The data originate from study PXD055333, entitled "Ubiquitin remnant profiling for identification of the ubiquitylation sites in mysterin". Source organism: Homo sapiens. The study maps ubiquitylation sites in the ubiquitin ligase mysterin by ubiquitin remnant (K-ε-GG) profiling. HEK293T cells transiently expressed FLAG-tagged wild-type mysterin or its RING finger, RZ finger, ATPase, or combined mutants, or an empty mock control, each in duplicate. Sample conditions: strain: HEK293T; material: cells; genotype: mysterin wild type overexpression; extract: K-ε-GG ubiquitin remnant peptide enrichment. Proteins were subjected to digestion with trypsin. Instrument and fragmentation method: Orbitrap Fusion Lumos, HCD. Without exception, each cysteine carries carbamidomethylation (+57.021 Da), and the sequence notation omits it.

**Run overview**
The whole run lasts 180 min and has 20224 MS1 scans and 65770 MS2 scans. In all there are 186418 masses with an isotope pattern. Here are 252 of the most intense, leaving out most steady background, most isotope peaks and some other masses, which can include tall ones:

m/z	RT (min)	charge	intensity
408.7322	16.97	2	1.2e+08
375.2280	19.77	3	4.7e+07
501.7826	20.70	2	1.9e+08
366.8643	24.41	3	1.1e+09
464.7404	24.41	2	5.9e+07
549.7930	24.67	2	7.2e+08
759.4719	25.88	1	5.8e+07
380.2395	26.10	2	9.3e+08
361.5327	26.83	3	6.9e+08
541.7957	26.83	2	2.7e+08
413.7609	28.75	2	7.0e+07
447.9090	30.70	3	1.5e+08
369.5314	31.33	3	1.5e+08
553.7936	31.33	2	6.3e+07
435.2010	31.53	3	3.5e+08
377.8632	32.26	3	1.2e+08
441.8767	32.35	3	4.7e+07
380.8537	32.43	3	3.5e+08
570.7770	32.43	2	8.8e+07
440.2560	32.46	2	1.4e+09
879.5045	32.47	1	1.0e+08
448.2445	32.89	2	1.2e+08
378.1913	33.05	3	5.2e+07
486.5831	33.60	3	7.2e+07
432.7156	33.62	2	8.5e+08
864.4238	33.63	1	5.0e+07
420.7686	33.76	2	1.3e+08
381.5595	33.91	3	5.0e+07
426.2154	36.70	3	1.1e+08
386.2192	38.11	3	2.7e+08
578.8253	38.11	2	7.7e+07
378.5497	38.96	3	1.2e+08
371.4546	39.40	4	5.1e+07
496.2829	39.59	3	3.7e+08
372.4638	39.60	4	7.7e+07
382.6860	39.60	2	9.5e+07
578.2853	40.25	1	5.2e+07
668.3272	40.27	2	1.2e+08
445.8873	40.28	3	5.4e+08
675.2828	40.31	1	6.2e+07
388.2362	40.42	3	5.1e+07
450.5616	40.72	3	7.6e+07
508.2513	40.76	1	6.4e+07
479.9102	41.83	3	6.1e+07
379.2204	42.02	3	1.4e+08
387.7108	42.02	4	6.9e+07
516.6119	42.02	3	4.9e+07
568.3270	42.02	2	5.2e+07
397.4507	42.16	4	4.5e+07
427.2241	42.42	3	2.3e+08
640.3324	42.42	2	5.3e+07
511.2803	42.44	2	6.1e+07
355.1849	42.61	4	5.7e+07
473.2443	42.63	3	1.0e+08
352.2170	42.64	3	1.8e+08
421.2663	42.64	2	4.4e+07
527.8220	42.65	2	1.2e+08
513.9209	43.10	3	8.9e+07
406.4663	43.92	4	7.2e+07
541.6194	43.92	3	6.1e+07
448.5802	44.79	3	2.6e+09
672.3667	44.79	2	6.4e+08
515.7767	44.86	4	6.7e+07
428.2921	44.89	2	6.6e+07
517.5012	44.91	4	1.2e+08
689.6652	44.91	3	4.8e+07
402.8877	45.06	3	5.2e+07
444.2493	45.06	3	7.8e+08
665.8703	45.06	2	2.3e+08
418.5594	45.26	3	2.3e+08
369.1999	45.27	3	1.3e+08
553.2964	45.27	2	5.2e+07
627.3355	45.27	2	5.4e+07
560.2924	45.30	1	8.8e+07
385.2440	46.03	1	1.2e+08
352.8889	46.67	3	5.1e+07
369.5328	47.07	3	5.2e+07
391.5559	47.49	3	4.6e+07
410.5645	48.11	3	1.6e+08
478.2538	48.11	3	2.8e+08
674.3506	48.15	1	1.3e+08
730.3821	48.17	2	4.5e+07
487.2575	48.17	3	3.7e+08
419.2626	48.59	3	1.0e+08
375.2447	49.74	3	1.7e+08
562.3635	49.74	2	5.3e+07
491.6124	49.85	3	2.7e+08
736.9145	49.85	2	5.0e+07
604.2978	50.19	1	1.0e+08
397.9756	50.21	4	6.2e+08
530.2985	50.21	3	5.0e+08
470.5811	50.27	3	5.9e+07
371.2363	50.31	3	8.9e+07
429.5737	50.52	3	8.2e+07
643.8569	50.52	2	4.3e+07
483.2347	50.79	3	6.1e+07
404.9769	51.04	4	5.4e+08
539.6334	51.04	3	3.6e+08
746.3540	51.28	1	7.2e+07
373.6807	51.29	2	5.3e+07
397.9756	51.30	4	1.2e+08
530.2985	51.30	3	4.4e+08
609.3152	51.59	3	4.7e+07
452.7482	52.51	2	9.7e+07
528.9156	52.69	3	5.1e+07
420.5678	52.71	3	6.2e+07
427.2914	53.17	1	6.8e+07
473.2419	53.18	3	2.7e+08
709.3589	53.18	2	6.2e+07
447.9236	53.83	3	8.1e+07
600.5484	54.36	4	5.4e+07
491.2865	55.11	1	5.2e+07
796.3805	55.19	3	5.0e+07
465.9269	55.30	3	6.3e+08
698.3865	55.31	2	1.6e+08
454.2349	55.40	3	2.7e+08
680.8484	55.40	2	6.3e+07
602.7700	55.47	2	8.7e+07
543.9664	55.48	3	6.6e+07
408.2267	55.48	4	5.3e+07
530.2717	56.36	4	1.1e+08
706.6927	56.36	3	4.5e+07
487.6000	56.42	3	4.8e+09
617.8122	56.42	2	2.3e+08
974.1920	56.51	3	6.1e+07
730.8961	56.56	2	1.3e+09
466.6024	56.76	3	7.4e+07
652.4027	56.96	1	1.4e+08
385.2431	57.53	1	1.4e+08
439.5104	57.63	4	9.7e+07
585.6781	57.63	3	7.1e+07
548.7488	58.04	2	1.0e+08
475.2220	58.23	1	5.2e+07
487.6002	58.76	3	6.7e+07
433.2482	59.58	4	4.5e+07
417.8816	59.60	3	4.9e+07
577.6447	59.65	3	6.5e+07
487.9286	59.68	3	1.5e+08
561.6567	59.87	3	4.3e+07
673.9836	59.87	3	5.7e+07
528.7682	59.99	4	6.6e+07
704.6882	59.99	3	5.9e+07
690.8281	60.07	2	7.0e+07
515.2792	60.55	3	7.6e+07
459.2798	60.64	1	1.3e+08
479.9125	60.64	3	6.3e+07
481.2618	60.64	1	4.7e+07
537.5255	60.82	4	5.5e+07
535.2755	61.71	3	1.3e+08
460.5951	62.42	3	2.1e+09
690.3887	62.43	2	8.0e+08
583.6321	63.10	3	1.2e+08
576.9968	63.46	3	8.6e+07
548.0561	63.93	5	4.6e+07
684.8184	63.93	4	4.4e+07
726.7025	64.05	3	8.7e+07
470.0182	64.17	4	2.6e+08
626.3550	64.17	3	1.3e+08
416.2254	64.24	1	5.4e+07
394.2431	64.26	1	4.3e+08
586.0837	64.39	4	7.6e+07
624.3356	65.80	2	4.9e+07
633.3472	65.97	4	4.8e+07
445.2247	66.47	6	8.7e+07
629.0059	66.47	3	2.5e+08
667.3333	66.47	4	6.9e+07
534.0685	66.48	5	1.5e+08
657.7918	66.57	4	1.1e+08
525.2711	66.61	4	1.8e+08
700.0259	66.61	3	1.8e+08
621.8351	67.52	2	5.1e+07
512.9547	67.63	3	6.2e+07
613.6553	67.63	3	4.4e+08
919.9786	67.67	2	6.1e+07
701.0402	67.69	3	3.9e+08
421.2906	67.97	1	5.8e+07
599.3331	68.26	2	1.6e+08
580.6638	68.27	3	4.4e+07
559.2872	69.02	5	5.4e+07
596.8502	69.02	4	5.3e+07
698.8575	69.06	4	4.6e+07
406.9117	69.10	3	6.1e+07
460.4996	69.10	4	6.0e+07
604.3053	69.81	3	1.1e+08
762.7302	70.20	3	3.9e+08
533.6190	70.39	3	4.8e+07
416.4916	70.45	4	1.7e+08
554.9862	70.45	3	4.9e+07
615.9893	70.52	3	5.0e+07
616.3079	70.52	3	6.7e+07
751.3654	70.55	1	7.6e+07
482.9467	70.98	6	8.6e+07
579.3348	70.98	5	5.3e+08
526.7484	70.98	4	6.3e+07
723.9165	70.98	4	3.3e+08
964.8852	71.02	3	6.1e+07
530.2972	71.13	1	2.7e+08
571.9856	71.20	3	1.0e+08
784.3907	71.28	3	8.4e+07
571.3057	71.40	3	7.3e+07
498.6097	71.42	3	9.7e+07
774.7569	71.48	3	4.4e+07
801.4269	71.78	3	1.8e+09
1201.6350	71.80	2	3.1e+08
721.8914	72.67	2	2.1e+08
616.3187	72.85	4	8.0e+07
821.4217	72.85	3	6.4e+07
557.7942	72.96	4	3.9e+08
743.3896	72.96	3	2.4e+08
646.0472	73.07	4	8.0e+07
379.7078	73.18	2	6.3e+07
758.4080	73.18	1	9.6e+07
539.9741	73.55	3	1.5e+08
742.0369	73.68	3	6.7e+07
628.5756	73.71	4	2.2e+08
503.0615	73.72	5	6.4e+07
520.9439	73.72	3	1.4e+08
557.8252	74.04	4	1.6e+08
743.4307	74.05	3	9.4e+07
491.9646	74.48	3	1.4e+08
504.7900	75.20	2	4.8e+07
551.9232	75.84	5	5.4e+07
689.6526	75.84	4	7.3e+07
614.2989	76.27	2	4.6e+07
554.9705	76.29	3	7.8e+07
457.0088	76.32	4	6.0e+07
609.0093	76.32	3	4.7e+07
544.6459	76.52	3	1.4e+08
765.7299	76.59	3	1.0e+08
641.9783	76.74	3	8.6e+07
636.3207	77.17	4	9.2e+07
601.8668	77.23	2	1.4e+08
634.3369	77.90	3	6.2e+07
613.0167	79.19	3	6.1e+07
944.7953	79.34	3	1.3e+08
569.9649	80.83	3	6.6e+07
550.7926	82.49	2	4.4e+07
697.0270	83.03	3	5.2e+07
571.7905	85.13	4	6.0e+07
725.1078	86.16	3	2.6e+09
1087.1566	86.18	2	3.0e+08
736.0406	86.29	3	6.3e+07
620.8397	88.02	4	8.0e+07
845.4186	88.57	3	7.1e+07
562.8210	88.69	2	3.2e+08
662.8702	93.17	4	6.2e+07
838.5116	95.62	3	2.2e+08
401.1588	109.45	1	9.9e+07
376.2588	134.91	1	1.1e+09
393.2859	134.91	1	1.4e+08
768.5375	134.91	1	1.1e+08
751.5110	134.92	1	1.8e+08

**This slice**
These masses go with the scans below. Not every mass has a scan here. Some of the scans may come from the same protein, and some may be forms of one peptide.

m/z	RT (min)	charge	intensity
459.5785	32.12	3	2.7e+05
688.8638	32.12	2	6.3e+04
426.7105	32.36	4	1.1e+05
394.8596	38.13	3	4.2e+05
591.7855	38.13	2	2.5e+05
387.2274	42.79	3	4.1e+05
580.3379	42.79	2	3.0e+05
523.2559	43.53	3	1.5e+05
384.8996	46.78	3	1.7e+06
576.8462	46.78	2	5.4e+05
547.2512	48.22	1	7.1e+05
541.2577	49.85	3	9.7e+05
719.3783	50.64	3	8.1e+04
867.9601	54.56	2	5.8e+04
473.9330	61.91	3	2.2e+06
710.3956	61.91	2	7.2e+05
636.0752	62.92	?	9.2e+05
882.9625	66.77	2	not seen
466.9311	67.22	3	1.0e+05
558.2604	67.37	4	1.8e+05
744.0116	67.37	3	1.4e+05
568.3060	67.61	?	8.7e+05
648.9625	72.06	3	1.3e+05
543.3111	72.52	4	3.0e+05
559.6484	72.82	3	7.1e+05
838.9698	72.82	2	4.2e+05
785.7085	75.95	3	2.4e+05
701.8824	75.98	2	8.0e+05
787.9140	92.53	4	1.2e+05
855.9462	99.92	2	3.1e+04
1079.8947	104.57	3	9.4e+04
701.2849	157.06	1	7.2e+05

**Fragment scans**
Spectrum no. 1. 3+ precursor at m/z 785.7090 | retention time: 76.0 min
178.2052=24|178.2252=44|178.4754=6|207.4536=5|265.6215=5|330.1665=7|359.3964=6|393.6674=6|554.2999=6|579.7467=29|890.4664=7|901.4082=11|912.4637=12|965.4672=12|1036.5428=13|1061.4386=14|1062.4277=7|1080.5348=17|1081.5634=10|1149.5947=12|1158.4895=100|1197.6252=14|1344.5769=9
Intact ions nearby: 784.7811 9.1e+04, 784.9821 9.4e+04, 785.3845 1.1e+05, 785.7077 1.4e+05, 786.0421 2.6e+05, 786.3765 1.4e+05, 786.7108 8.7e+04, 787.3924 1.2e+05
Best candidate: K(+114.04)PVVDCVVSVPCFYTDAER (0.90)
Ion assignments:
178.2052=24 "unassigned"|178.2252=44 "unassigned"|178.4754=6 "unassigned"|207.4536=5 "unassigned"|265.6215=5 "unassigned"|330.1665=7 "unassigned"|359.3964=6 "unassigned"|393.6674=6 "unassigned"|554.2999=6 "unassigned"|579.7467=29 "y9(2+)"|890.4664=7 "unassigned"|901.4082=11 "y7"|912.4637=12 "b7"|965.4672=12 "unassigned"|1036.5428=13 "unassigned"|1061.4386=14 "y8"|1062.4277=7 "unassigned"|1080.5348=17 "b9-H2O"|1081.5634=10 "unassigned"|1149.5947=12 "unassigned"|1158.4895=100 "y9"|1197.6252=14 "b10"|1344.5769=9 "y11"

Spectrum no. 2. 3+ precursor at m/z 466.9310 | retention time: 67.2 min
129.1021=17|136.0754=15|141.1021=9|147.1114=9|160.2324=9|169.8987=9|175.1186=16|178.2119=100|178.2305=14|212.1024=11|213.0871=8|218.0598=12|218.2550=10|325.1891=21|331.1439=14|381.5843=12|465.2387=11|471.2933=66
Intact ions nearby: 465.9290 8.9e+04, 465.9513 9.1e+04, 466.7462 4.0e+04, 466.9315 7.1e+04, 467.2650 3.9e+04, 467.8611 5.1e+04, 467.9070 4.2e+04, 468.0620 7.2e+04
Best candidate: CGLK(+114.04)EILPNLK (0.90)
Ion assignments:
129.1021=17 "y1-H2O"|136.0754=15 "unassigned"|141.1021=9 "unassigned"|147.1114=9 "y1"|160.2324=9 "unassigned"|169.8987=9 "unassigned"|175.1186=16 "unassigned"|178.2119=100 "unassigned"|178.2305=14 "unassigned"|212.1024=11 "unassigned"|213.0871=8 "unassigned"|218.0598=12 "b2"|218.2550=10 "unassigned"|325.1891=21 "internal LPN"|331.1439=14 "b3"|381.5843=12 "unassigned"|465.2387=11 "unassigned"|471.2933=66 "y4"

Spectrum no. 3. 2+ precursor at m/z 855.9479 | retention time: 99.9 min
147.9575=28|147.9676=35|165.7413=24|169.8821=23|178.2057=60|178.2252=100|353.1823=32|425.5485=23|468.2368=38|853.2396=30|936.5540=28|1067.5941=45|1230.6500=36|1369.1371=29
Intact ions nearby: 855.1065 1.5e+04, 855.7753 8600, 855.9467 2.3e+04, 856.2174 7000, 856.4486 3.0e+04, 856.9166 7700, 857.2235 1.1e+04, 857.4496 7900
Best candidate: (-17.03)-QIQQYMK(+114.04)IISSFK (0.90)
Ion assignments:
147.9575=28 "unassigned"|147.9676=35 "unassigned"|165.7413=24 "unassigned"|169.8821=23 "unassigned"|178.2057=60 "unassigned"|178.2252=100 "unassigned"|353.1823=32 "b3"|425.5485=23 "unassigned"|468.2368=38 "unassigned"|853.2396=30 "unassigned"|936.5540=28 "y7"|1067.5941=45 "y8"|1230.6500=36 "y9"|1369.1371=29 "unassigned"

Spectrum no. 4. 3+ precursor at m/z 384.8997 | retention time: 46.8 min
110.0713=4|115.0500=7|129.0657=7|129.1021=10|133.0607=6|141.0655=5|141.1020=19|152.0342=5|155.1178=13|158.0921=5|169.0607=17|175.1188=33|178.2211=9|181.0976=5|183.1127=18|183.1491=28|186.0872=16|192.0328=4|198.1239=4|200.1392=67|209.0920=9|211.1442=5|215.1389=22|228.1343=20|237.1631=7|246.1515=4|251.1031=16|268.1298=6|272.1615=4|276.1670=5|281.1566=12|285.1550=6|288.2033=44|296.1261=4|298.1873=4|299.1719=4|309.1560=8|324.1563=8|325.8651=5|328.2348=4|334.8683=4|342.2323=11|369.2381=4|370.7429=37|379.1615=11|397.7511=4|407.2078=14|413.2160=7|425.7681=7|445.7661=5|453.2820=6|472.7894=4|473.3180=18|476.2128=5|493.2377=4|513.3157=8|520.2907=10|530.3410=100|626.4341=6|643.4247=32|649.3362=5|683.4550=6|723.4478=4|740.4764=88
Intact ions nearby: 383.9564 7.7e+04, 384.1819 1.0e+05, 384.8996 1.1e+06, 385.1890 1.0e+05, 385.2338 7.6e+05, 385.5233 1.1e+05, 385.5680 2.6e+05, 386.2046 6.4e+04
Best candidate: NLGQPIK(+114.04)IR (0.99)
Ion assignments:
110.0713=4 "unassigned"|115.0500=7 "unassigned"|129.0657=7 "unassigned"|129.1021=10 "unassigned"|133.0607=6 "unassigned"|141.0655=5 "unassigned"|141.1020=19 "unassigned"|152.0342=5 "unassigned"|155.1178=13 "unassigned"|158.0921=5 "y1-NH3"|169.0607=17 "unassigned"|175.1188=33 "y1"|178.2211=9 "unassigned"|181.0976=5 "unassigned"|183.1127=18 "unassigned"|183.1491=28 "internal PI-CO"|186.0872=16 "internal GQ"|192.0328=4 "unassigned"|198.1239=4 "unassigned"|200.1392=67 "a2"|209.0920=9 "unassigned"|211.1442=5 "internal PI"|215.1389=22 "unassigned"|228.1343=20 "b2"|237.1631=7 "unassigned"|246.1515=4 "unassigned"|251.1031=16 "unassigned"|268.1298=6 "b3-NH3"|272.1615=4 "unassigned"|276.1670=5 "unassigned"|281.1566=12 "unassigned"|285.1550=6 "b3"|288.2033=44 "y2"|296.1261=4 "unassigned"|298.1873=4 "unassigned"|299.1719=4 "internal LGQ"|309.1560=8 "unassigned"|324.1563=8 "unassigned"|325.8651=5 "unassigned"|328.2348=4 "unassigned"|334.8683=4 "unassigned"|342.2323=11 "unassigned"|369.2381=4 "unassigned"|370.7429=37 "y5(2+)"|379.1615=11 "unassigned"|397.7511=4 "unassigned"|407.2078=14 "unassigned"|413.2160=7 "b4"|425.7681=7 "unassigned"|445.7661=5 "unassigned"|453.2820=6 "internal PIK(+114.04)"|472.7894=4 "unassigned"|473.3180=18 "unassigned"|476.2128=5 "unassigned"|493.2377=4 "b5-NH3"|513.3157=8 "y3-NH3"|520.2907=10 "unassigned"|530.3410=100 "y3"|626.4341=6 "unassigned"|643.4247=32 "y4"|649.3362=5 "unassigned"|683.4550=6 "unassigned"|723.4478=4 "y5-NH3"|740.4764=88 "y5"

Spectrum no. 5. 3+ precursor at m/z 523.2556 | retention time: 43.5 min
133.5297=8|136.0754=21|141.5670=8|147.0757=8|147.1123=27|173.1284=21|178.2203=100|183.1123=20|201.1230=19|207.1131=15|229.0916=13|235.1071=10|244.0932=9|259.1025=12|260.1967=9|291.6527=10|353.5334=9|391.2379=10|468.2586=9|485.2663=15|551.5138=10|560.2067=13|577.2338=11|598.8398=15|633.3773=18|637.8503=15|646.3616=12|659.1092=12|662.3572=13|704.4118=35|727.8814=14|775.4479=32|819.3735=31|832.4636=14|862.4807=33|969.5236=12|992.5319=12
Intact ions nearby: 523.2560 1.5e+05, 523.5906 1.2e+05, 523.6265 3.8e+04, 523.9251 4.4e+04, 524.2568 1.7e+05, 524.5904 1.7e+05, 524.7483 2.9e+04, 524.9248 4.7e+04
Best candidate: FSNNNESAAK(+114.04)MIK (0.99)
Ion assignments:
133.5297=8 "unassigned"|136.0754=21 "unassigned"|141.5670=8 "unassigned"|147.0757=8 "unassigned"|147.1123=27 "y1"|173.1284=21 "unassigned"|178.2203=100 "unassigned"|183.1123=20 "unassigned"|201.1230=19 "unassigned"|207.1131=15 "a2"|229.0916=13 "unassigned"|235.1071=10 "b2"|244.0932=9 "unassigned"|259.1025=12 "unassigned"|260.1967=9 "y2"|291.6527=10 "unassigned"|353.5334=9 "unassigned"|391.2379=10 "y3"|468.2586=9 "unassigned"|485.2663=15 "unassigned"|551.5138=10 "unassigned"|560.2067=13 "b5-NH3"|577.2338=11 "b5"|598.8398=15 "unassigned"|633.3773=18 "y4"|637.8503=15 "unassigned"|646.3616=12 "unassigned"|659.1092=12 "unassigned"|662.3572=13 "unassigned"|704.4118=35 "y5"|727.8814=14 "unassigned"|775.4479=32 "y6"|819.3735=31 "unassigned"|832.4636=14 "unassigned"|862.4807=33 "y7"|969.5236=12 "unassigned"|992.5319=12 "unassigned"

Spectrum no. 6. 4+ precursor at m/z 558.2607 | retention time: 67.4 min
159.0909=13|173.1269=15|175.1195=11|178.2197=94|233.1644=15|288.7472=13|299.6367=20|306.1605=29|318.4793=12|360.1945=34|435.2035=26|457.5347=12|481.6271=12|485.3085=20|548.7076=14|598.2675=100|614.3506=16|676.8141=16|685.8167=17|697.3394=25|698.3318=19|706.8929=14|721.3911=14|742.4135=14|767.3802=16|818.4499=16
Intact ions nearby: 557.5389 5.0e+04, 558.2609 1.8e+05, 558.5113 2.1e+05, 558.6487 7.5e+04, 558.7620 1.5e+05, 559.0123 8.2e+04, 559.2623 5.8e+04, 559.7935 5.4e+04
Best candidate: ERNDAK(+114.04)NAVEEYVYEMR (0.90)
Ion assignments:
159.0909=13 "unassigned"|173.1269=15 "unassigned"|175.1195=11 "y1"|178.2197=94 "unassigned"|233.1644=15 "unassigned"|288.7472=13 "unassigned"|299.6367=20 "y4(2+)"|306.1605=29 "y2"|318.4793=12 "unassigned"|360.1945=34 "unassigned"|435.2035=26 "y3"|457.5347=12 "unassigned"|481.6271=12 "unassigned"|485.3085=20 "unassigned"|548.7076=14 "unassigned"|598.2675=100 "y4"|614.3506=16 "unassigned"|676.8141=16 "b11-H2O(2+)"|685.8167=17 "b11(2+)"|697.3394=25 "y5"|698.3318=19 "unassigned"|706.8929=14 "unassigned"|721.3911=14 "unassigned"|742.4135=14 "unassigned"|767.3802=16 "unassigned"|818.4499=16 "unassigned"

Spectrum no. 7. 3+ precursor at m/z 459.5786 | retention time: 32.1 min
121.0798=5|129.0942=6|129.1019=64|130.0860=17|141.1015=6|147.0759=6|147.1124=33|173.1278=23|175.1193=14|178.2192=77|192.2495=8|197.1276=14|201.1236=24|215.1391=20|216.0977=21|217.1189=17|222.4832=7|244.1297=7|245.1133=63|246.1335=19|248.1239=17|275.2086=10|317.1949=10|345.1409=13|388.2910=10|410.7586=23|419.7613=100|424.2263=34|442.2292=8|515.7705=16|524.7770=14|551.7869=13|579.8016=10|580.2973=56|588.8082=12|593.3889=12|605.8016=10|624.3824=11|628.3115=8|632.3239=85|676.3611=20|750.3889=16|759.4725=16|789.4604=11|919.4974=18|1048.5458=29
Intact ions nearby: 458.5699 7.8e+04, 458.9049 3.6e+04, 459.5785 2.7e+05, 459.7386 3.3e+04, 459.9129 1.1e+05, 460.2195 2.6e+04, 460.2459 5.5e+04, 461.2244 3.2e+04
Best candidate: LSQECEK(+114.04)LKK (0.99)
Ion assignments:
121.0798=5 "unassigned"|129.0942=6 "unassigned"|129.1019=64 "y1-H2O"|130.0860=17 "y1-NH3"|141.1015=6 "unassigned"|147.0759=6 "unassigned"|147.1124=33 "y1"|173.1278=23 "a2"|175.1193=14 "unassigned"|178.2192=77 "unassigned"|192.2495=8 "unassigned"|197.1276=14 "unassigned"|201.1236=24 "b2"|215.1391=20 "unassigned"|216.0977=21 "unassigned"|217.1189=17 "unassigned"|222.4832=7 "unassigned"|244.1297=7 "unassigned"|245.1133=63 "unassigned"|246.1335=19 "unassigned"|248.1239=17 "unassigned"|275.2086=10 "y2"|317.1949=10 "unassigned"|345.1409=13 "internal SQE"|388.2910=10 "y3"|410.7586=23 "unassigned"|419.7613=100 "unassigned"|424.2263=34 "unassigned"|442.2292=8 "unassigned"|515.7705=16 "y7-H2O(2+)"|524.7770=14 "y7(2+)"|551.7869=13 "unassigned"|579.8016=10 "y8-H2O(2+)"|580.2973=56 "y8-NH3(2+)"|588.8082=12 "y8(2+)"|593.3889=12 "unassigned"|605.8016=10 "unassigned"|624.3824=11 "unassigned"|628.3115=8 "unassigned"|632.3239=85 "y9(2+)"|676.3611=20 "unassigned"|750.3889=16 "unassigned"|759.4725=16 "y5"|789.4604=11 "unassigned"|919.4974=18 "y6"|1048.5458=29 "y7"

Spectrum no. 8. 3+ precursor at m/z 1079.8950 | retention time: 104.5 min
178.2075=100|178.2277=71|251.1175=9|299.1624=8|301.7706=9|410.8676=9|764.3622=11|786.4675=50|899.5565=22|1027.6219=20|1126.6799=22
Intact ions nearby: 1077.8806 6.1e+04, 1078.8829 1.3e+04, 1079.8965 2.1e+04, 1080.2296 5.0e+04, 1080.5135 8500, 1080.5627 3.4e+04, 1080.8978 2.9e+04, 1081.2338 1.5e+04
Best candidate: AFSDPFVEAEK(+114.04)SNLAYDIVQLPTGLTGIK (0.60); alternatively other (0.40)
Ion assignments:
178.2075=100 "unassigned"|178.2277=71 "unassigned"|251.1175=9 "unassigned"|299.1624=8 "unassigned"|301.7706=9 "unassigned"|410.8676=9 "unassigned"|764.3622=11 "b7"|786.4675=50 "y8"|899.5565=22 "y9"|1027.6219=20 "y10"|1126.6799=22 "y11"

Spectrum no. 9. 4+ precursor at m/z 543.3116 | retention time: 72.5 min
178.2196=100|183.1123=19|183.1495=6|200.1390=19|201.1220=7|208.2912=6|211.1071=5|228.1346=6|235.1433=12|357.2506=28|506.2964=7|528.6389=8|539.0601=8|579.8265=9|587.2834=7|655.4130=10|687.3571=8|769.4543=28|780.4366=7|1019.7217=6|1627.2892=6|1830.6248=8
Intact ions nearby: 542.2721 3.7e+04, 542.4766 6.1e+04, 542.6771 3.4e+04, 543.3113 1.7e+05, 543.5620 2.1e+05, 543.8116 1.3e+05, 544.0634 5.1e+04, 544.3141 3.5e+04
Best candidate: QVYVDKLAELK(+114.04)NLGQPIK (0.65); alternatively QVYVDK(+114.04)LAELKNLGQPIK (0.20)
Positional isomers that this scan does not fully resolve.
Ion assignments, assuming the first:
178.2196=100 "unassigned"|183.1123=19 "unassigned"|183.1495=6 "unassigned"|200.1390=19 "a2"|201.1220=7 "unassigned"|208.2912=6 "unassigned"|211.1071=5 "b2-NH3"|228.1346=6 "b2"|235.1433=12 "unassigned"|357.2506=28 "y3"|506.2964=7 "y8(2+)"|528.6389=8 "unassigned"|539.0601=8 "precursor-NH3(4+)"|579.8265=9 "unassigned"|587.2834=7 "b5-H2O"|655.4130=10 "y6"|687.3571=8 "unassigned"|769.4543=28 "y7"|780.4366=7 "unassigned"|1019.7217=6 "unassigned"|1627.2892=6 "unassigned"|1830.6248=8 "unassigned"

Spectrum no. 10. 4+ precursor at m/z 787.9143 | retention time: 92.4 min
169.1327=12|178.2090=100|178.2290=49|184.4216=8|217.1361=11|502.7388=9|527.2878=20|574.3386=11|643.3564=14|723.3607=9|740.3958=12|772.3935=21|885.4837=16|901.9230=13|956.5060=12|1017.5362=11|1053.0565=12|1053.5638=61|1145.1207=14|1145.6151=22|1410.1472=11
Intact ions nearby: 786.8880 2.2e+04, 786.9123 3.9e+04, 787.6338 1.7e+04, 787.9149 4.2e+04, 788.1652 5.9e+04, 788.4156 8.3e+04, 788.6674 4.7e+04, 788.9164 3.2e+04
Best candidate: LMNETTAVALAYGIYKQDLPALEEK(+114.04)PR (0.90)
Ion assignments:
169.1327=12 "unassigned"|178.2090=100 "unassigned"|178.2290=49 "unassigned"|184.4216=8 "unassigned"|217.1361=11 "a2"|502.7388=9 "unassigned"|527.2878=20 "y8(2+)"|574.3386=11 "unassigned"|643.3564=14 "y4"|723.3607=9 "unassigned"|740.3958=12 "unassigned"|772.3935=21 "y5"|885.4837=16 "y6"|901.9230=13 "unassigned"|956.5060=12 "y7"|1017.5362=11 "y16(2+)"|1053.0565=12 "y17(2+)"|1053.5638=61 "y8"|1145.1207=14 "y19(2+)"|1145.6151=22 "y19(2+) M+1"|1410.1472=11 "unassigned"

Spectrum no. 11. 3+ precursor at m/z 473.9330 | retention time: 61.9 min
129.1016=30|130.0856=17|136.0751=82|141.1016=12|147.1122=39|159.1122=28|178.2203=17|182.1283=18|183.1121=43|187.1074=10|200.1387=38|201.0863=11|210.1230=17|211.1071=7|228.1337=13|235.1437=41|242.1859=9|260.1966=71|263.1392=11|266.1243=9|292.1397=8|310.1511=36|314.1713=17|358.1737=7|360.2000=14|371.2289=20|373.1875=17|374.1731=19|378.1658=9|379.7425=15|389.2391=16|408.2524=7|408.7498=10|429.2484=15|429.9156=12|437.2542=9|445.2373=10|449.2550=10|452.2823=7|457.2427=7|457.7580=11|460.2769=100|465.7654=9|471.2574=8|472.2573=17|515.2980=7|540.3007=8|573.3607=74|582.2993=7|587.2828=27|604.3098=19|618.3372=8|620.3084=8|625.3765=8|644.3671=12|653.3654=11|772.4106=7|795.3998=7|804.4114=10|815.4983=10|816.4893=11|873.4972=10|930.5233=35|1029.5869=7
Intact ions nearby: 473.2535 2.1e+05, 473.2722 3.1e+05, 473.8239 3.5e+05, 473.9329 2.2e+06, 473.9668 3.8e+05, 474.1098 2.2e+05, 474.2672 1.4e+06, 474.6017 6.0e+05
Best candidate: QVYVDK(+114.04)LAELK (0.99)
Ion assignments:
129.1016=30 "y1-H2O"|130.0856=17 "y1-NH3"|136.0751=82 "Y immonium"|141.1016=12 "unassigned"|147.1122=39 "y1"|159.1122=28 "unassigned"|178.2203=17 "unassigned"|182.1283=18 "unassigned"|183.1121=43 "unassigned"|187.1074=10 "unassigned"|200.1387=38 "a2"|201.0863=11 "internal AE"|210.1230=17 "b2-H2O"|211.1071=7 "b2-NH3"|228.1337=13 "b2"|235.1437=41 "internal VY-CO"|242.1859=9 "y2-H2O"|260.1966=71 "y2"|263.1392=11 "internal VY"|266.1243=9 "unassigned"|292.1397=8 "unassigned"|310.1511=36 "unassigned"|314.1713=17 "internal LAE"|358.1737=7 "internal DK(+114.04)"|360.2000=14 "unassigned"|371.2289=20 "y3-H2O"|373.1875=17 "b3-H2O"|374.1731=19 "b3-NH3"|378.1658=9 "internal YVD"|379.7425=15 "unassigned"|389.2391=16 "y3"|408.2524=7 "y6(2+)"|408.7498=10 "unassigned"|429.2484=15 "unassigned"|429.9156=12 "unassigned"|437.2542=9 "unassigned"|445.2373=10 "unassigned"|449.2550=10 "unassigned"|452.2823=7 "unassigned"|457.2427=7 "internal VDK(+114.04)"|457.7580=11 "unassigned"|460.2769=100 "y4"|465.7654=9 "y7(2+)"|471.2574=8 "internal DK(+114.04)L"|472.2573=17 "b4-H2O"|515.2980=7 "y8(2+)"|540.3007=8 "unassigned"|573.3607=74 "y5"|582.2993=7 "unassigned"|587.2828=27 "b5-H2O"|604.3098=19 "unassigned"|618.3372=8 "unassigned"|620.3084=8 "unassigned"|625.3765=8 "unassigned"|644.3671=12 "unassigned"|653.3654=11 "unassigned"|772.4106=7 "unassigned"|795.3998=7 "unassigned"|804.4114=10 "unassigned"|815.4983=10 "y6"|816.4893=11 "unassigned"|873.4972=10 "unassigned"|930.5233=35 "y7"|1029.5869=7 "y8"

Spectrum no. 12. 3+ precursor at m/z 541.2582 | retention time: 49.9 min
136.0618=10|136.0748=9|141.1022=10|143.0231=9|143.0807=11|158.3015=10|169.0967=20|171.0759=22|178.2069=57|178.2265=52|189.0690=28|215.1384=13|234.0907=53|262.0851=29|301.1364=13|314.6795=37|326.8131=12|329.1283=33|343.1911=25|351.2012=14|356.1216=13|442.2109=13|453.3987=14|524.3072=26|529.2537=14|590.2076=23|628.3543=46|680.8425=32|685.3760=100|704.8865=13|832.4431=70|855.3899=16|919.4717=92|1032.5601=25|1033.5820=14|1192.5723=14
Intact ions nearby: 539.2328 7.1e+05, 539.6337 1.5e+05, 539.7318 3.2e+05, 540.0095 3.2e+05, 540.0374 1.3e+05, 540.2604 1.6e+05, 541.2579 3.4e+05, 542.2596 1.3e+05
Best candidate: CTPACISFGPK(+114.04)NR (0.99)
Ion assignments:
136.0618=10 "unassigned"|136.0748=9 "unassigned"|141.1022=10 "internal PA-CO"|143.0231=9 "unassigned"|143.0807=11 "unassigned"|158.3015=10 "unassigned"|169.0967=20 "internal PA"|171.0759=22 "unassigned"|178.2069=57 "unassigned"|178.2265=52 "unassigned"|189.0690=28 "unassigned"|215.1384=13 "unassigned"|234.0907=53 "a2"|262.0851=29 "b2"|301.1364=13 "unassigned"|314.6795=37 "y4(2+)"|326.8131=12 "unassigned"|329.1283=33 "internal PAC"|343.1911=25 "y5(2+)"|351.2012=14 "unassigned"|356.1216=13 "unassigned"|442.2109=13 "internal PACI"|453.3987=14 "unassigned"|524.3072=26 "unassigned"|529.2537=14 "unassigned"|590.2076=23 "b5"|628.3543=46 "y4"|680.8425=32 "y11(2+)"|685.3760=100 "y5"|704.8865=13 "unassigned"|832.4431=70 "y6"|855.3899=16 "unassigned"|919.4717=92 "y7"|1032.5601=25 "y8"|1033.5820=14 "unassigned"|1192.5723=14 "unassigned"

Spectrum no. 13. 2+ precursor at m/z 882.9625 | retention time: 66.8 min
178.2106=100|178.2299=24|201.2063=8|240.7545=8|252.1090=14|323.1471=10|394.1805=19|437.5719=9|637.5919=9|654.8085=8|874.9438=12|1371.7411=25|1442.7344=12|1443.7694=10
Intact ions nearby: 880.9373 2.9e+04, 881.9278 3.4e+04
Best candidate: NHAAPFSK(+114.04)VLTFYR (0.60); alternatively other (0.40)
Ion assignments:
178.2106=100 "unassigned"|178.2299=24 "unassigned"|201.2063=8 "unassigned"|240.7545=8 "unassigned"|252.1090=14 "b2"|323.1471=10 "b3"|394.1805=19 "b4"|437.5719=9 "unassigned"|637.5919=9 "unassigned"|654.8085=8 "unassigned"|874.9438=12 "unassigned"|1371.7411=25 "y10"|1442.7344=12 "unassigned"|1443.7694=10 "unassigned"

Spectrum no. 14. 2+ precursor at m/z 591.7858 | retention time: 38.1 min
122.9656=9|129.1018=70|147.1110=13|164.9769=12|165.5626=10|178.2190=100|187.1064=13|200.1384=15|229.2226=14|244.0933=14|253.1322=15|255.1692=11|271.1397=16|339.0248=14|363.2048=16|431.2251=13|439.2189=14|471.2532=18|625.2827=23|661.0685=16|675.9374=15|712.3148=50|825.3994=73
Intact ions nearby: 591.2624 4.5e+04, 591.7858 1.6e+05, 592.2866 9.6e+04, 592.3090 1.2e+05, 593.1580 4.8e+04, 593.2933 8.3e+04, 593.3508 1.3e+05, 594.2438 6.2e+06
Best candidate: DK(+114.04)LSGEYEK (0.99)
Ion assignments:
122.9656=9 "unassigned"|129.1018=70 "y1-H2O"|147.1110=13 "y1"|164.9769=12 "unassigned"|165.5626=10 "unassigned"|178.2190=100 "unassigned"|187.1064=13 "unassigned"|200.1384=15 "unassigned"|229.2226=14 "unassigned"|244.0933=14 "unassigned"|253.1322=15 "unassigned"|255.1692=11 "unassigned"|271.1397=16 "unassigned"|339.0248=14 "unassigned"|363.2048=16 "unassigned"|431.2251=13 "unassigned"|439.2189=14 "y3"|471.2532=18 "b3"|625.2827=23 "y5"|661.0685=16 "unassigned"|675.9374=15 "unassigned"|712.3148=50 "y6"|825.3994=73 "y7"

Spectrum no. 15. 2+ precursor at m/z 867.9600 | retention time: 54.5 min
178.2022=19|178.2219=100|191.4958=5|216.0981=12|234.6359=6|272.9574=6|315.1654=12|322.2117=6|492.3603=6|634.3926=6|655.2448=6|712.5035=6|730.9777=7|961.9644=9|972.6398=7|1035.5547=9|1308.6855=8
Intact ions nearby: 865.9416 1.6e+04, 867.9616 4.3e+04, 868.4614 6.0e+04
Best candidate: SQVISNAK(+114.04)NTVQGFK (0.55); alternatively SQVISNAKNTVQGFK(+114.04) (0.05); alternatively other (0.40)
Positional isomers that this scan does not fully resolve.
Ion assignments, assuming the first:
178.2022=19 "unassigned"|178.2219=100 "unassigned"|191.4958=5 "unassigned"|216.0981=12 "b2"|234.6359=6 "unassigned"|272.9574=6 "unassigned"|315.1654=12 "b3"|322.2117=6 "unassigned"|492.3603=6 "unassigned"|634.3926=6 "unassigned"|655.2448=6 "unassigned"|712.5035=6 "unassigned"|730.9777=7 "unassigned"|961.9644=9 "unassigned"|972.6398=7 "unassigned"|1035.5547=9 "y8"|1308.6855=8 "unassigned"

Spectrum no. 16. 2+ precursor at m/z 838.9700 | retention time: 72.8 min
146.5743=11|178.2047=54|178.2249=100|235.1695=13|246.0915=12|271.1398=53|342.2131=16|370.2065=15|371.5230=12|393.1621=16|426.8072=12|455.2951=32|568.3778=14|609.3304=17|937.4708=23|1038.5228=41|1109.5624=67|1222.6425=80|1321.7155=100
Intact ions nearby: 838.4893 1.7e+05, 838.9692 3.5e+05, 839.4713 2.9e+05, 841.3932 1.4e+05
Best candidate: LK(+114.04)VLATAFDTTLGGR (0.90)
Ion assignments:
146.5743=11 "unassigned"|178.2047=54 "unassigned"|178.2249=100 "unassigned"|235.1695=13 "unassigned"|246.0915=12 "unassigned"|271.1398=53 "unassigned"|342.2131=16 "internal K(+114.04)V"|370.2065=15 "unassigned"|371.5230=12 "unassigned"|393.1621=16 "unassigned"|426.8072=12 "unassigned"|455.2951=32 "b3"|568.3778=14 "b4"|609.3304=17 "unassigned"|937.4708=23 "y9"|1038.5228=41 "y10"|1109.5624=67 "y11"|1222.6425=80 "y12"|1321.7155=100 "y13"

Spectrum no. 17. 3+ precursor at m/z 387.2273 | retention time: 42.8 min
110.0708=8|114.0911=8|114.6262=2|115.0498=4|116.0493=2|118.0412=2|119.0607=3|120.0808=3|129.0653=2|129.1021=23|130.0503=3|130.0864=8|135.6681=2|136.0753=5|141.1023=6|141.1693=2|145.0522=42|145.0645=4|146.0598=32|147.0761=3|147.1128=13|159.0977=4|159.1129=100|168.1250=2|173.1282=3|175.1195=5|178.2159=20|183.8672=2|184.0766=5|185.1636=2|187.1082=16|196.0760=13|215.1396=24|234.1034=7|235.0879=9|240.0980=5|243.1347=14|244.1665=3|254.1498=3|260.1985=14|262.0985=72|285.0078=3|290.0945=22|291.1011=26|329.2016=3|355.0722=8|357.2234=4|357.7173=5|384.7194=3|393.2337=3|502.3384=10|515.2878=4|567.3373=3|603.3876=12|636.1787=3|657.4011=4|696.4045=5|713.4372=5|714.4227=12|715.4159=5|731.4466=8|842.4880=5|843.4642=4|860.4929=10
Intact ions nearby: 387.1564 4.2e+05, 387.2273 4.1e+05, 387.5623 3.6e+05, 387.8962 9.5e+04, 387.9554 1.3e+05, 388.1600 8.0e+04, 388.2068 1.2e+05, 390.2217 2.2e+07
Best candidate: SVLEQTK(+114.04)LK (0.99)
Ion assignments:
110.0708=8 "unassigned"|114.0911=8 "unassigned"|114.6262=2 "unassigned"|115.0498=4 "unassigned"|116.0493=2 "unassigned"|118.0412=2 "unassigned"|119.0607=3 "unassigned"|120.0808=3 "unassigned"|129.0653=2 "unassigned"|129.1021=23 "y1-H2O"|130.0503=3 "unassigned"|130.0864=8 "y1-NH3"|135.6681=2 "unassigned"|136.0753=5 "unassigned"|141.1023=6 "unassigned"|141.1693=2 "unassigned"|145.0522=42 "unassigned"|145.0645=4 "unassigned"|146.0598=32 "unassigned"|147.0761=3 "unassigned"|147.1128=13 "y1"|159.0977=4 "unassigned"|159.1129=100 "a2"|168.1250=2 "unassigned"|173.1282=3 "unassigned"|175.1195=5 "unassigned"|178.2159=20 "unassigned"|183.8672=2 "unassigned"|184.0766=5 "unassigned"|185.1636=2 "unassigned"|187.1082=16 "b2"|196.0760=13 "unassigned"|215.1396=24 "unassigned"|234.1034=7 "unassigned"|235.0879=9 "unassigned"|240.0980=5 "unassigned"|243.1347=14 "unassigned"|244.1665=3 "unassigned"|254.1498=3 "unassigned"|260.1985=14 "y2"|262.0985=72 "unassigned"|285.0078=3 "unassigned"|290.0945=22 "unassigned"|291.1011=26 "unassigned"|329.2016=3 "unassigned"|355.0722=8 "unassigned"|357.2234=4 "y5-H2O(2+)"|357.7173=5 "y5-NH3(2+)"|384.7194=3 "unassigned"|393.2337=3 "unassigned"|502.3384=10 "y3"|515.2878=4 "unassigned"|567.3373=3 "unassigned"|603.3876=12 "y4"|636.1787=3 "unassigned"|657.4011=4 "unassigned"|696.4045=5 "unassigned"|713.4372=5 "y5-H2O"|714.4227=12 "y5-NH3"|715.4159=5 "unassigned"|731.4466=8 "y5"|842.4880=5 "unassigned"|843.4642=4 "y6-NH3"|860.4929=10 "y6"

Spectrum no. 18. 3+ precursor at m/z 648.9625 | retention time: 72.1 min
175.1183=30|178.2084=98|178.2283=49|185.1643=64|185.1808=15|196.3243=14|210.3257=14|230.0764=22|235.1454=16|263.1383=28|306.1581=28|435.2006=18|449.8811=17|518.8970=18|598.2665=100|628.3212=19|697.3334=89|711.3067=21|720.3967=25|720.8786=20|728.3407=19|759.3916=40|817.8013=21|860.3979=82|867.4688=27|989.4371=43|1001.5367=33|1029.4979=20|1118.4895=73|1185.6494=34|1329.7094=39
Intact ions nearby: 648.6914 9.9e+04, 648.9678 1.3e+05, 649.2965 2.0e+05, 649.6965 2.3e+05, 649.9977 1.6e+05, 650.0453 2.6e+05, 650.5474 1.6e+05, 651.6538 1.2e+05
Compared with scan 6, the neutral mass is about 285.15 Da lighter. The peaks in common include that scan's y1, y2, y3, y4 and y5.
Best candidate: NDAK(+114.04)NAVEEYVYEMR (0.99)
Ion assignments:
175.1183=30 "y1"|178.2084=98 "unassigned"|178.2283=49 "unassigned"|185.1643=64 "unassigned"|185.1808=15 "unassigned"|196.3243=14 "unassigned"|210.3257=14 "unassigned"|230.0764=22 "b2"|235.1454=16 "internal YV-CO"|263.1383=28 "internal YV"|306.1581=28 "y2"|435.2006=18 "y3"|449.8811=17 "unassigned"|518.8970=18 "unassigned"|598.2665=100 "y4"|628.3212=19 "unassigned"|697.3334=89 "y5"|711.3067=21 "b6-NH3"|720.3967=25 "unassigned"|720.8786=20 "unassigned"|728.3407=19 "b6"|759.3916=40 "unassigned"|817.8013=21 "unassigned"|860.3979=82 "y6"|867.4688=27 "unassigned"|989.4371=43 "y7"|1001.5367=33 "unassigned"|1029.4979=20 "unassigned"|1118.4895=73 "y8"|1185.6494=34 "unassigned"|1329.7094=39 "unassigned"

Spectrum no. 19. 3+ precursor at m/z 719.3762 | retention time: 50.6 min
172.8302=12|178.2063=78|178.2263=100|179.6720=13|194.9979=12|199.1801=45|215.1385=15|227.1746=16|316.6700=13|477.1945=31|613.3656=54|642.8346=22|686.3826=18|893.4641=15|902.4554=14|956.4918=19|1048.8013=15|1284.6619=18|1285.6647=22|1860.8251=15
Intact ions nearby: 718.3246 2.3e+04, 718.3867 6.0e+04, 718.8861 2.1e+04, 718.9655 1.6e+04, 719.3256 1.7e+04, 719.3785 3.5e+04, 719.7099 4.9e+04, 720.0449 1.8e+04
Best candidate: LLQTTNNSPMNSK(+114.04)PQQIK (0.60); alternatively other (0.40)
Ion assignments:
172.8302=12 "unassigned"|178.2063=78 "unassigned"|178.2263=100 "unassigned"|179.6720=13 "unassigned"|194.9979=12 "unassigned"|199.1801=45 "a2"|215.1385=15 "unassigned"|227.1746=16 "b2"|316.6700=13 "unassigned"|477.1945=31 "unassigned"|613.3656=54 "y5"|642.8346=22 "y10(2+)"|686.3826=18 "unassigned"|893.4641=15 "unassigned"|902.4554=14 "unassigned"|956.4918=19 "unassigned"|1048.8013=15 "unassigned"|1284.6619=18 "y10"|1285.6647=22 "y10 M+1"|1860.8251=15 "unassigned"

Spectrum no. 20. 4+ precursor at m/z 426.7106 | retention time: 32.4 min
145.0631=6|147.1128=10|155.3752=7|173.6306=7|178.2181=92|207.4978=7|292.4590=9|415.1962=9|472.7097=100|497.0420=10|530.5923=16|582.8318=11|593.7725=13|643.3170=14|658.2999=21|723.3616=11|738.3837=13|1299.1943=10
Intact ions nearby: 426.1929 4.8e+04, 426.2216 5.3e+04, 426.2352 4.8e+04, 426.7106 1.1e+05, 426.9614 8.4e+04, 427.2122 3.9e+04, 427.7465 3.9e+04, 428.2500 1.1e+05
Best candidate: ERREEEDIEEK(+114.04)K (0.85); alternatively other (0.15)
Ion assignments:
145.0631=6 "unassigned"|147.1128=10 "y1"|155.3752=7 "unassigned"|173.6306=7 "unassigned"|178.2181=92 "unassigned"|207.4978=7 "unassigned"|292.4590=9 "unassigned"|415.1962=9 "b6(2+)"|472.7097=100 "b7(2+)"|497.0420=10 "unassigned"|530.5923=16 "unassigned"|582.8318=11 "unassigned"|593.7725=13 "b9(2+)"|643.3170=14 "unassigned"|658.2999=21 "b10(2+)"|723.3616=11 "unassigned"|738.3837=13 "unassigned"|1299.1943=10 "unassigned"

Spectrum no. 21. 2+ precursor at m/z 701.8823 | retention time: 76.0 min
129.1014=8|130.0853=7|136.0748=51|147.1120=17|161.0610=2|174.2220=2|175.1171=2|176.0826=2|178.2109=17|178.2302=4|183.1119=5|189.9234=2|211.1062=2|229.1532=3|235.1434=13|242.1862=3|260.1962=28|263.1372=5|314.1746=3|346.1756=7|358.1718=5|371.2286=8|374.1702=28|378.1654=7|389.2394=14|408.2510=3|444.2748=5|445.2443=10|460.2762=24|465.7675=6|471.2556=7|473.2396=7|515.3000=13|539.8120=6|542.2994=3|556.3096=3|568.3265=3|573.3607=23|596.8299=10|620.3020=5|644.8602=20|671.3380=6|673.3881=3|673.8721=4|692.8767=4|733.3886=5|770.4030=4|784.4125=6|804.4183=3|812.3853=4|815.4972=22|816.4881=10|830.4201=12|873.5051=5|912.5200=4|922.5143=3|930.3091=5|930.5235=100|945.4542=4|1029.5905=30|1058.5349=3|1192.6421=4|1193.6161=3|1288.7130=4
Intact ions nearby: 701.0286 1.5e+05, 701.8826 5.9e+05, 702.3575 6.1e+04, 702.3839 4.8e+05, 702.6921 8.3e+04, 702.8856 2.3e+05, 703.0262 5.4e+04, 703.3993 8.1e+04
Against scan 11, this peptide measures about 17.03 Da lighter. Shared peaks include scan 11's y4, y5, y6, y6(2+), y7, y7(2+), y8 and y8(2+). Shifted by that mass: scan 11's b2 to 211.1062.
Best candidate: (-17.03)-QVYVDK(+114.04)LAELK (0.99)
Ion assignments:
129.1014=8 "y1-H2O"|130.0853=7 "y1-NH3"|136.0748=51 "Y immonium"|147.1120=17 "y1"|161.0610=2 "unassigned"|174.2220=2 "unassigned"|175.1171=2 "unassigned"|176.0826=2 "unassigned"|178.2109=17 "unassigned"|178.2302=4 "unassigned"|183.1119=5 "a2"|189.9234=2 "unassigned"|211.1062=2 "b2"|229.1532=3 "unassigned"|235.1434=13 "internal VY-CO"|242.1862=3 "y2-H2O"|260.1962=28 "y2"|263.1372=5 "internal VY"|314.1746=3 "unassigned"|346.1756=7 "a3"|358.1718=5 "internal DK(+114.04)"|371.2286=8 "y3-H2O"|374.1702=28 "b3"|378.1654=7 "internal YVD"|389.2394=14 "y3"|408.2510=3 "y6(2+)"|444.2748=5 "unassigned"|445.2443=10 "a4"|460.2762=24 "y4"|465.7675=6 "y7(2+)"|471.2556=7 "internal DK(+114.04)L"|473.2396=7 "b4"|515.3000=13 "y8(2+)"|539.8120=6 "unassigned"|542.2994=3 "unassigned"|556.3096=3 "internal K(+114.04)LAE"|568.3265=3 "unassigned"|573.3607=23 "y5"|596.8299=10 "y9(2+)"|620.3020=5 "internal YVDK(+114.04)"|644.8602=20 "unassigned"|671.3380=6 "unassigned"|673.3881=3 "unassigned"|673.8721=4 "unassigned"|692.8767=4 "precursor-H2O(2+)"|733.3886=5 "unassigned"|770.4030=4 "unassigned"|784.4125=6 "unassigned"|804.4183=3 "unassigned"|812.3853=4 "b6-H2O"|815.4972=22 "y6"|816.4881=10 "unassigned"|830.4201=12 "unassigned"|873.5051=5 "unassigned"|912.5200=4 "y7-H2O"|922.5143=3 "unassigned"|930.3091=5 "unassigned"|930.5235=100 "y7"|945.4542=4 "unassigned"|1029.5905=30 "y8"|1058.5349=3 "unassigned"|1192.6421=4 "y9"|1193.6161=3 "unassigned"|1288.7130=4 "unassigned"

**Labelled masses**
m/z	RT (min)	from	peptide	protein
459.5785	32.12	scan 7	LSQECEK(+114.04)LKK	HSPA4
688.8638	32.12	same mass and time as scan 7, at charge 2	LSQECEK(+114.04)LKK	HSPA4
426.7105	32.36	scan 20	ERREEEDIEEK(+114.04)K	DIAPH3
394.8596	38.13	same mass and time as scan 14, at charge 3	DK(+114.04)LSGEYEK	HSPA4
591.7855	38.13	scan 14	DK(+114.04)LSGEYEK	HSPA4
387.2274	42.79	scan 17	SVLEQTK(+114.04)LK	HSPA4
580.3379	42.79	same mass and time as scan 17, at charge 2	SVLEQTK(+114.04)LK	HSPA4
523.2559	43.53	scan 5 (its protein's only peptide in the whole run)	FSNNNESAAK(+114.04)MIK	DNAL4 (rests on one peptide)
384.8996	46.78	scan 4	NLGQPIK(+114.04)IR	HSPA4
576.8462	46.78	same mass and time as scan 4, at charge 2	NLGQPIK(+114.04)IR	HSPA4
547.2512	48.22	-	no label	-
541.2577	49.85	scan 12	CTPACISFGPK(+114.04)NR	HSPA4
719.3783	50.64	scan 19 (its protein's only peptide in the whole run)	LLQTTNNSPMNSK(+114.04)PQQIK (uncertain)	GTPBP1, if the peptide is right (rests on one peptide)
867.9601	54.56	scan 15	SQVISNAK(+114.04)NTVQGFK (uncertain)	HSPA4, if the peptide is right
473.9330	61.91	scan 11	QVYVDK(+114.04)LAELK	HSPA4
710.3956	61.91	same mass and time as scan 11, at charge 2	QVYVDK(+114.04)LAELK	HSPA4
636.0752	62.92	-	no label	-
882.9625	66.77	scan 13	NHAAPFSK(+114.04)VLTFYR (uncertain)	HSPA4, if the peptide is right
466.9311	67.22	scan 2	CGLK(+114.04)EILPNLK	DIAPH3
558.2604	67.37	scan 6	ERNDAK(+114.04)NAVEEYVYEMR	HSPA4
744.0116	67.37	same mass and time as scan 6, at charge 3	ERNDAK(+114.04)NAVEEYVYEMR	HSPA4
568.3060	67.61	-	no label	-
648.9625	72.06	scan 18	NDAK(+114.04)NAVEEYVYEMR	HSPA4
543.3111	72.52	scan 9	QVYVDKLAELK(+114.04)NLGQPIK (site uncertain)	HSPA4
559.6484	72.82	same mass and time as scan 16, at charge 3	LK(+114.04)VLATAFDTTLGGR	HSPA4
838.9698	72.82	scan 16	LK(+114.04)VLATAFDTTLGGR	HSPA4
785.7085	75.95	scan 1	K(+114.04)PVVDCVVSVPCFYTDAER	HSPA4
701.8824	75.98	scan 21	(-17.03)-QVYVDK(+114.04)LAELK	HSPA4
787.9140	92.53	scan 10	LMNETTAVALAYGIYKQDLPALEEK(+114.04)PR	HSPA4
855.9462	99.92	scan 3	(-17.03)-QIQQYMK(+114.04)IISSFK	HSPA4
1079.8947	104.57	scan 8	AFSDPFVEAEK(+114.04)SNLAYDIVQLPTGLTGIK (uncertain)	HSPA4, if the peptide is right
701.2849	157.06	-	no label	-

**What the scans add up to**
- Scans 1, 3, 4, 6, 7, 9, 10, 11, 12, 14, 16, 17, 18 and 21: 13 peptides of Heat shock 70 kDa protein 4 (HSPA4, P34932). These scans cover residues 34-46, 135-153, 170-196, 220-234, 266-275, 323-331, 613-638, 669-688 and 705-717 of its 840 residues. Scans 8, 13 and 15 may belong here too.
- Scans 2 and 20: 2 peptides of Protein diaphanous homolog 3 (DIAPH3, Q9NSV4). These scans cover residues 368-378 and 692-703 of its 1193 residues.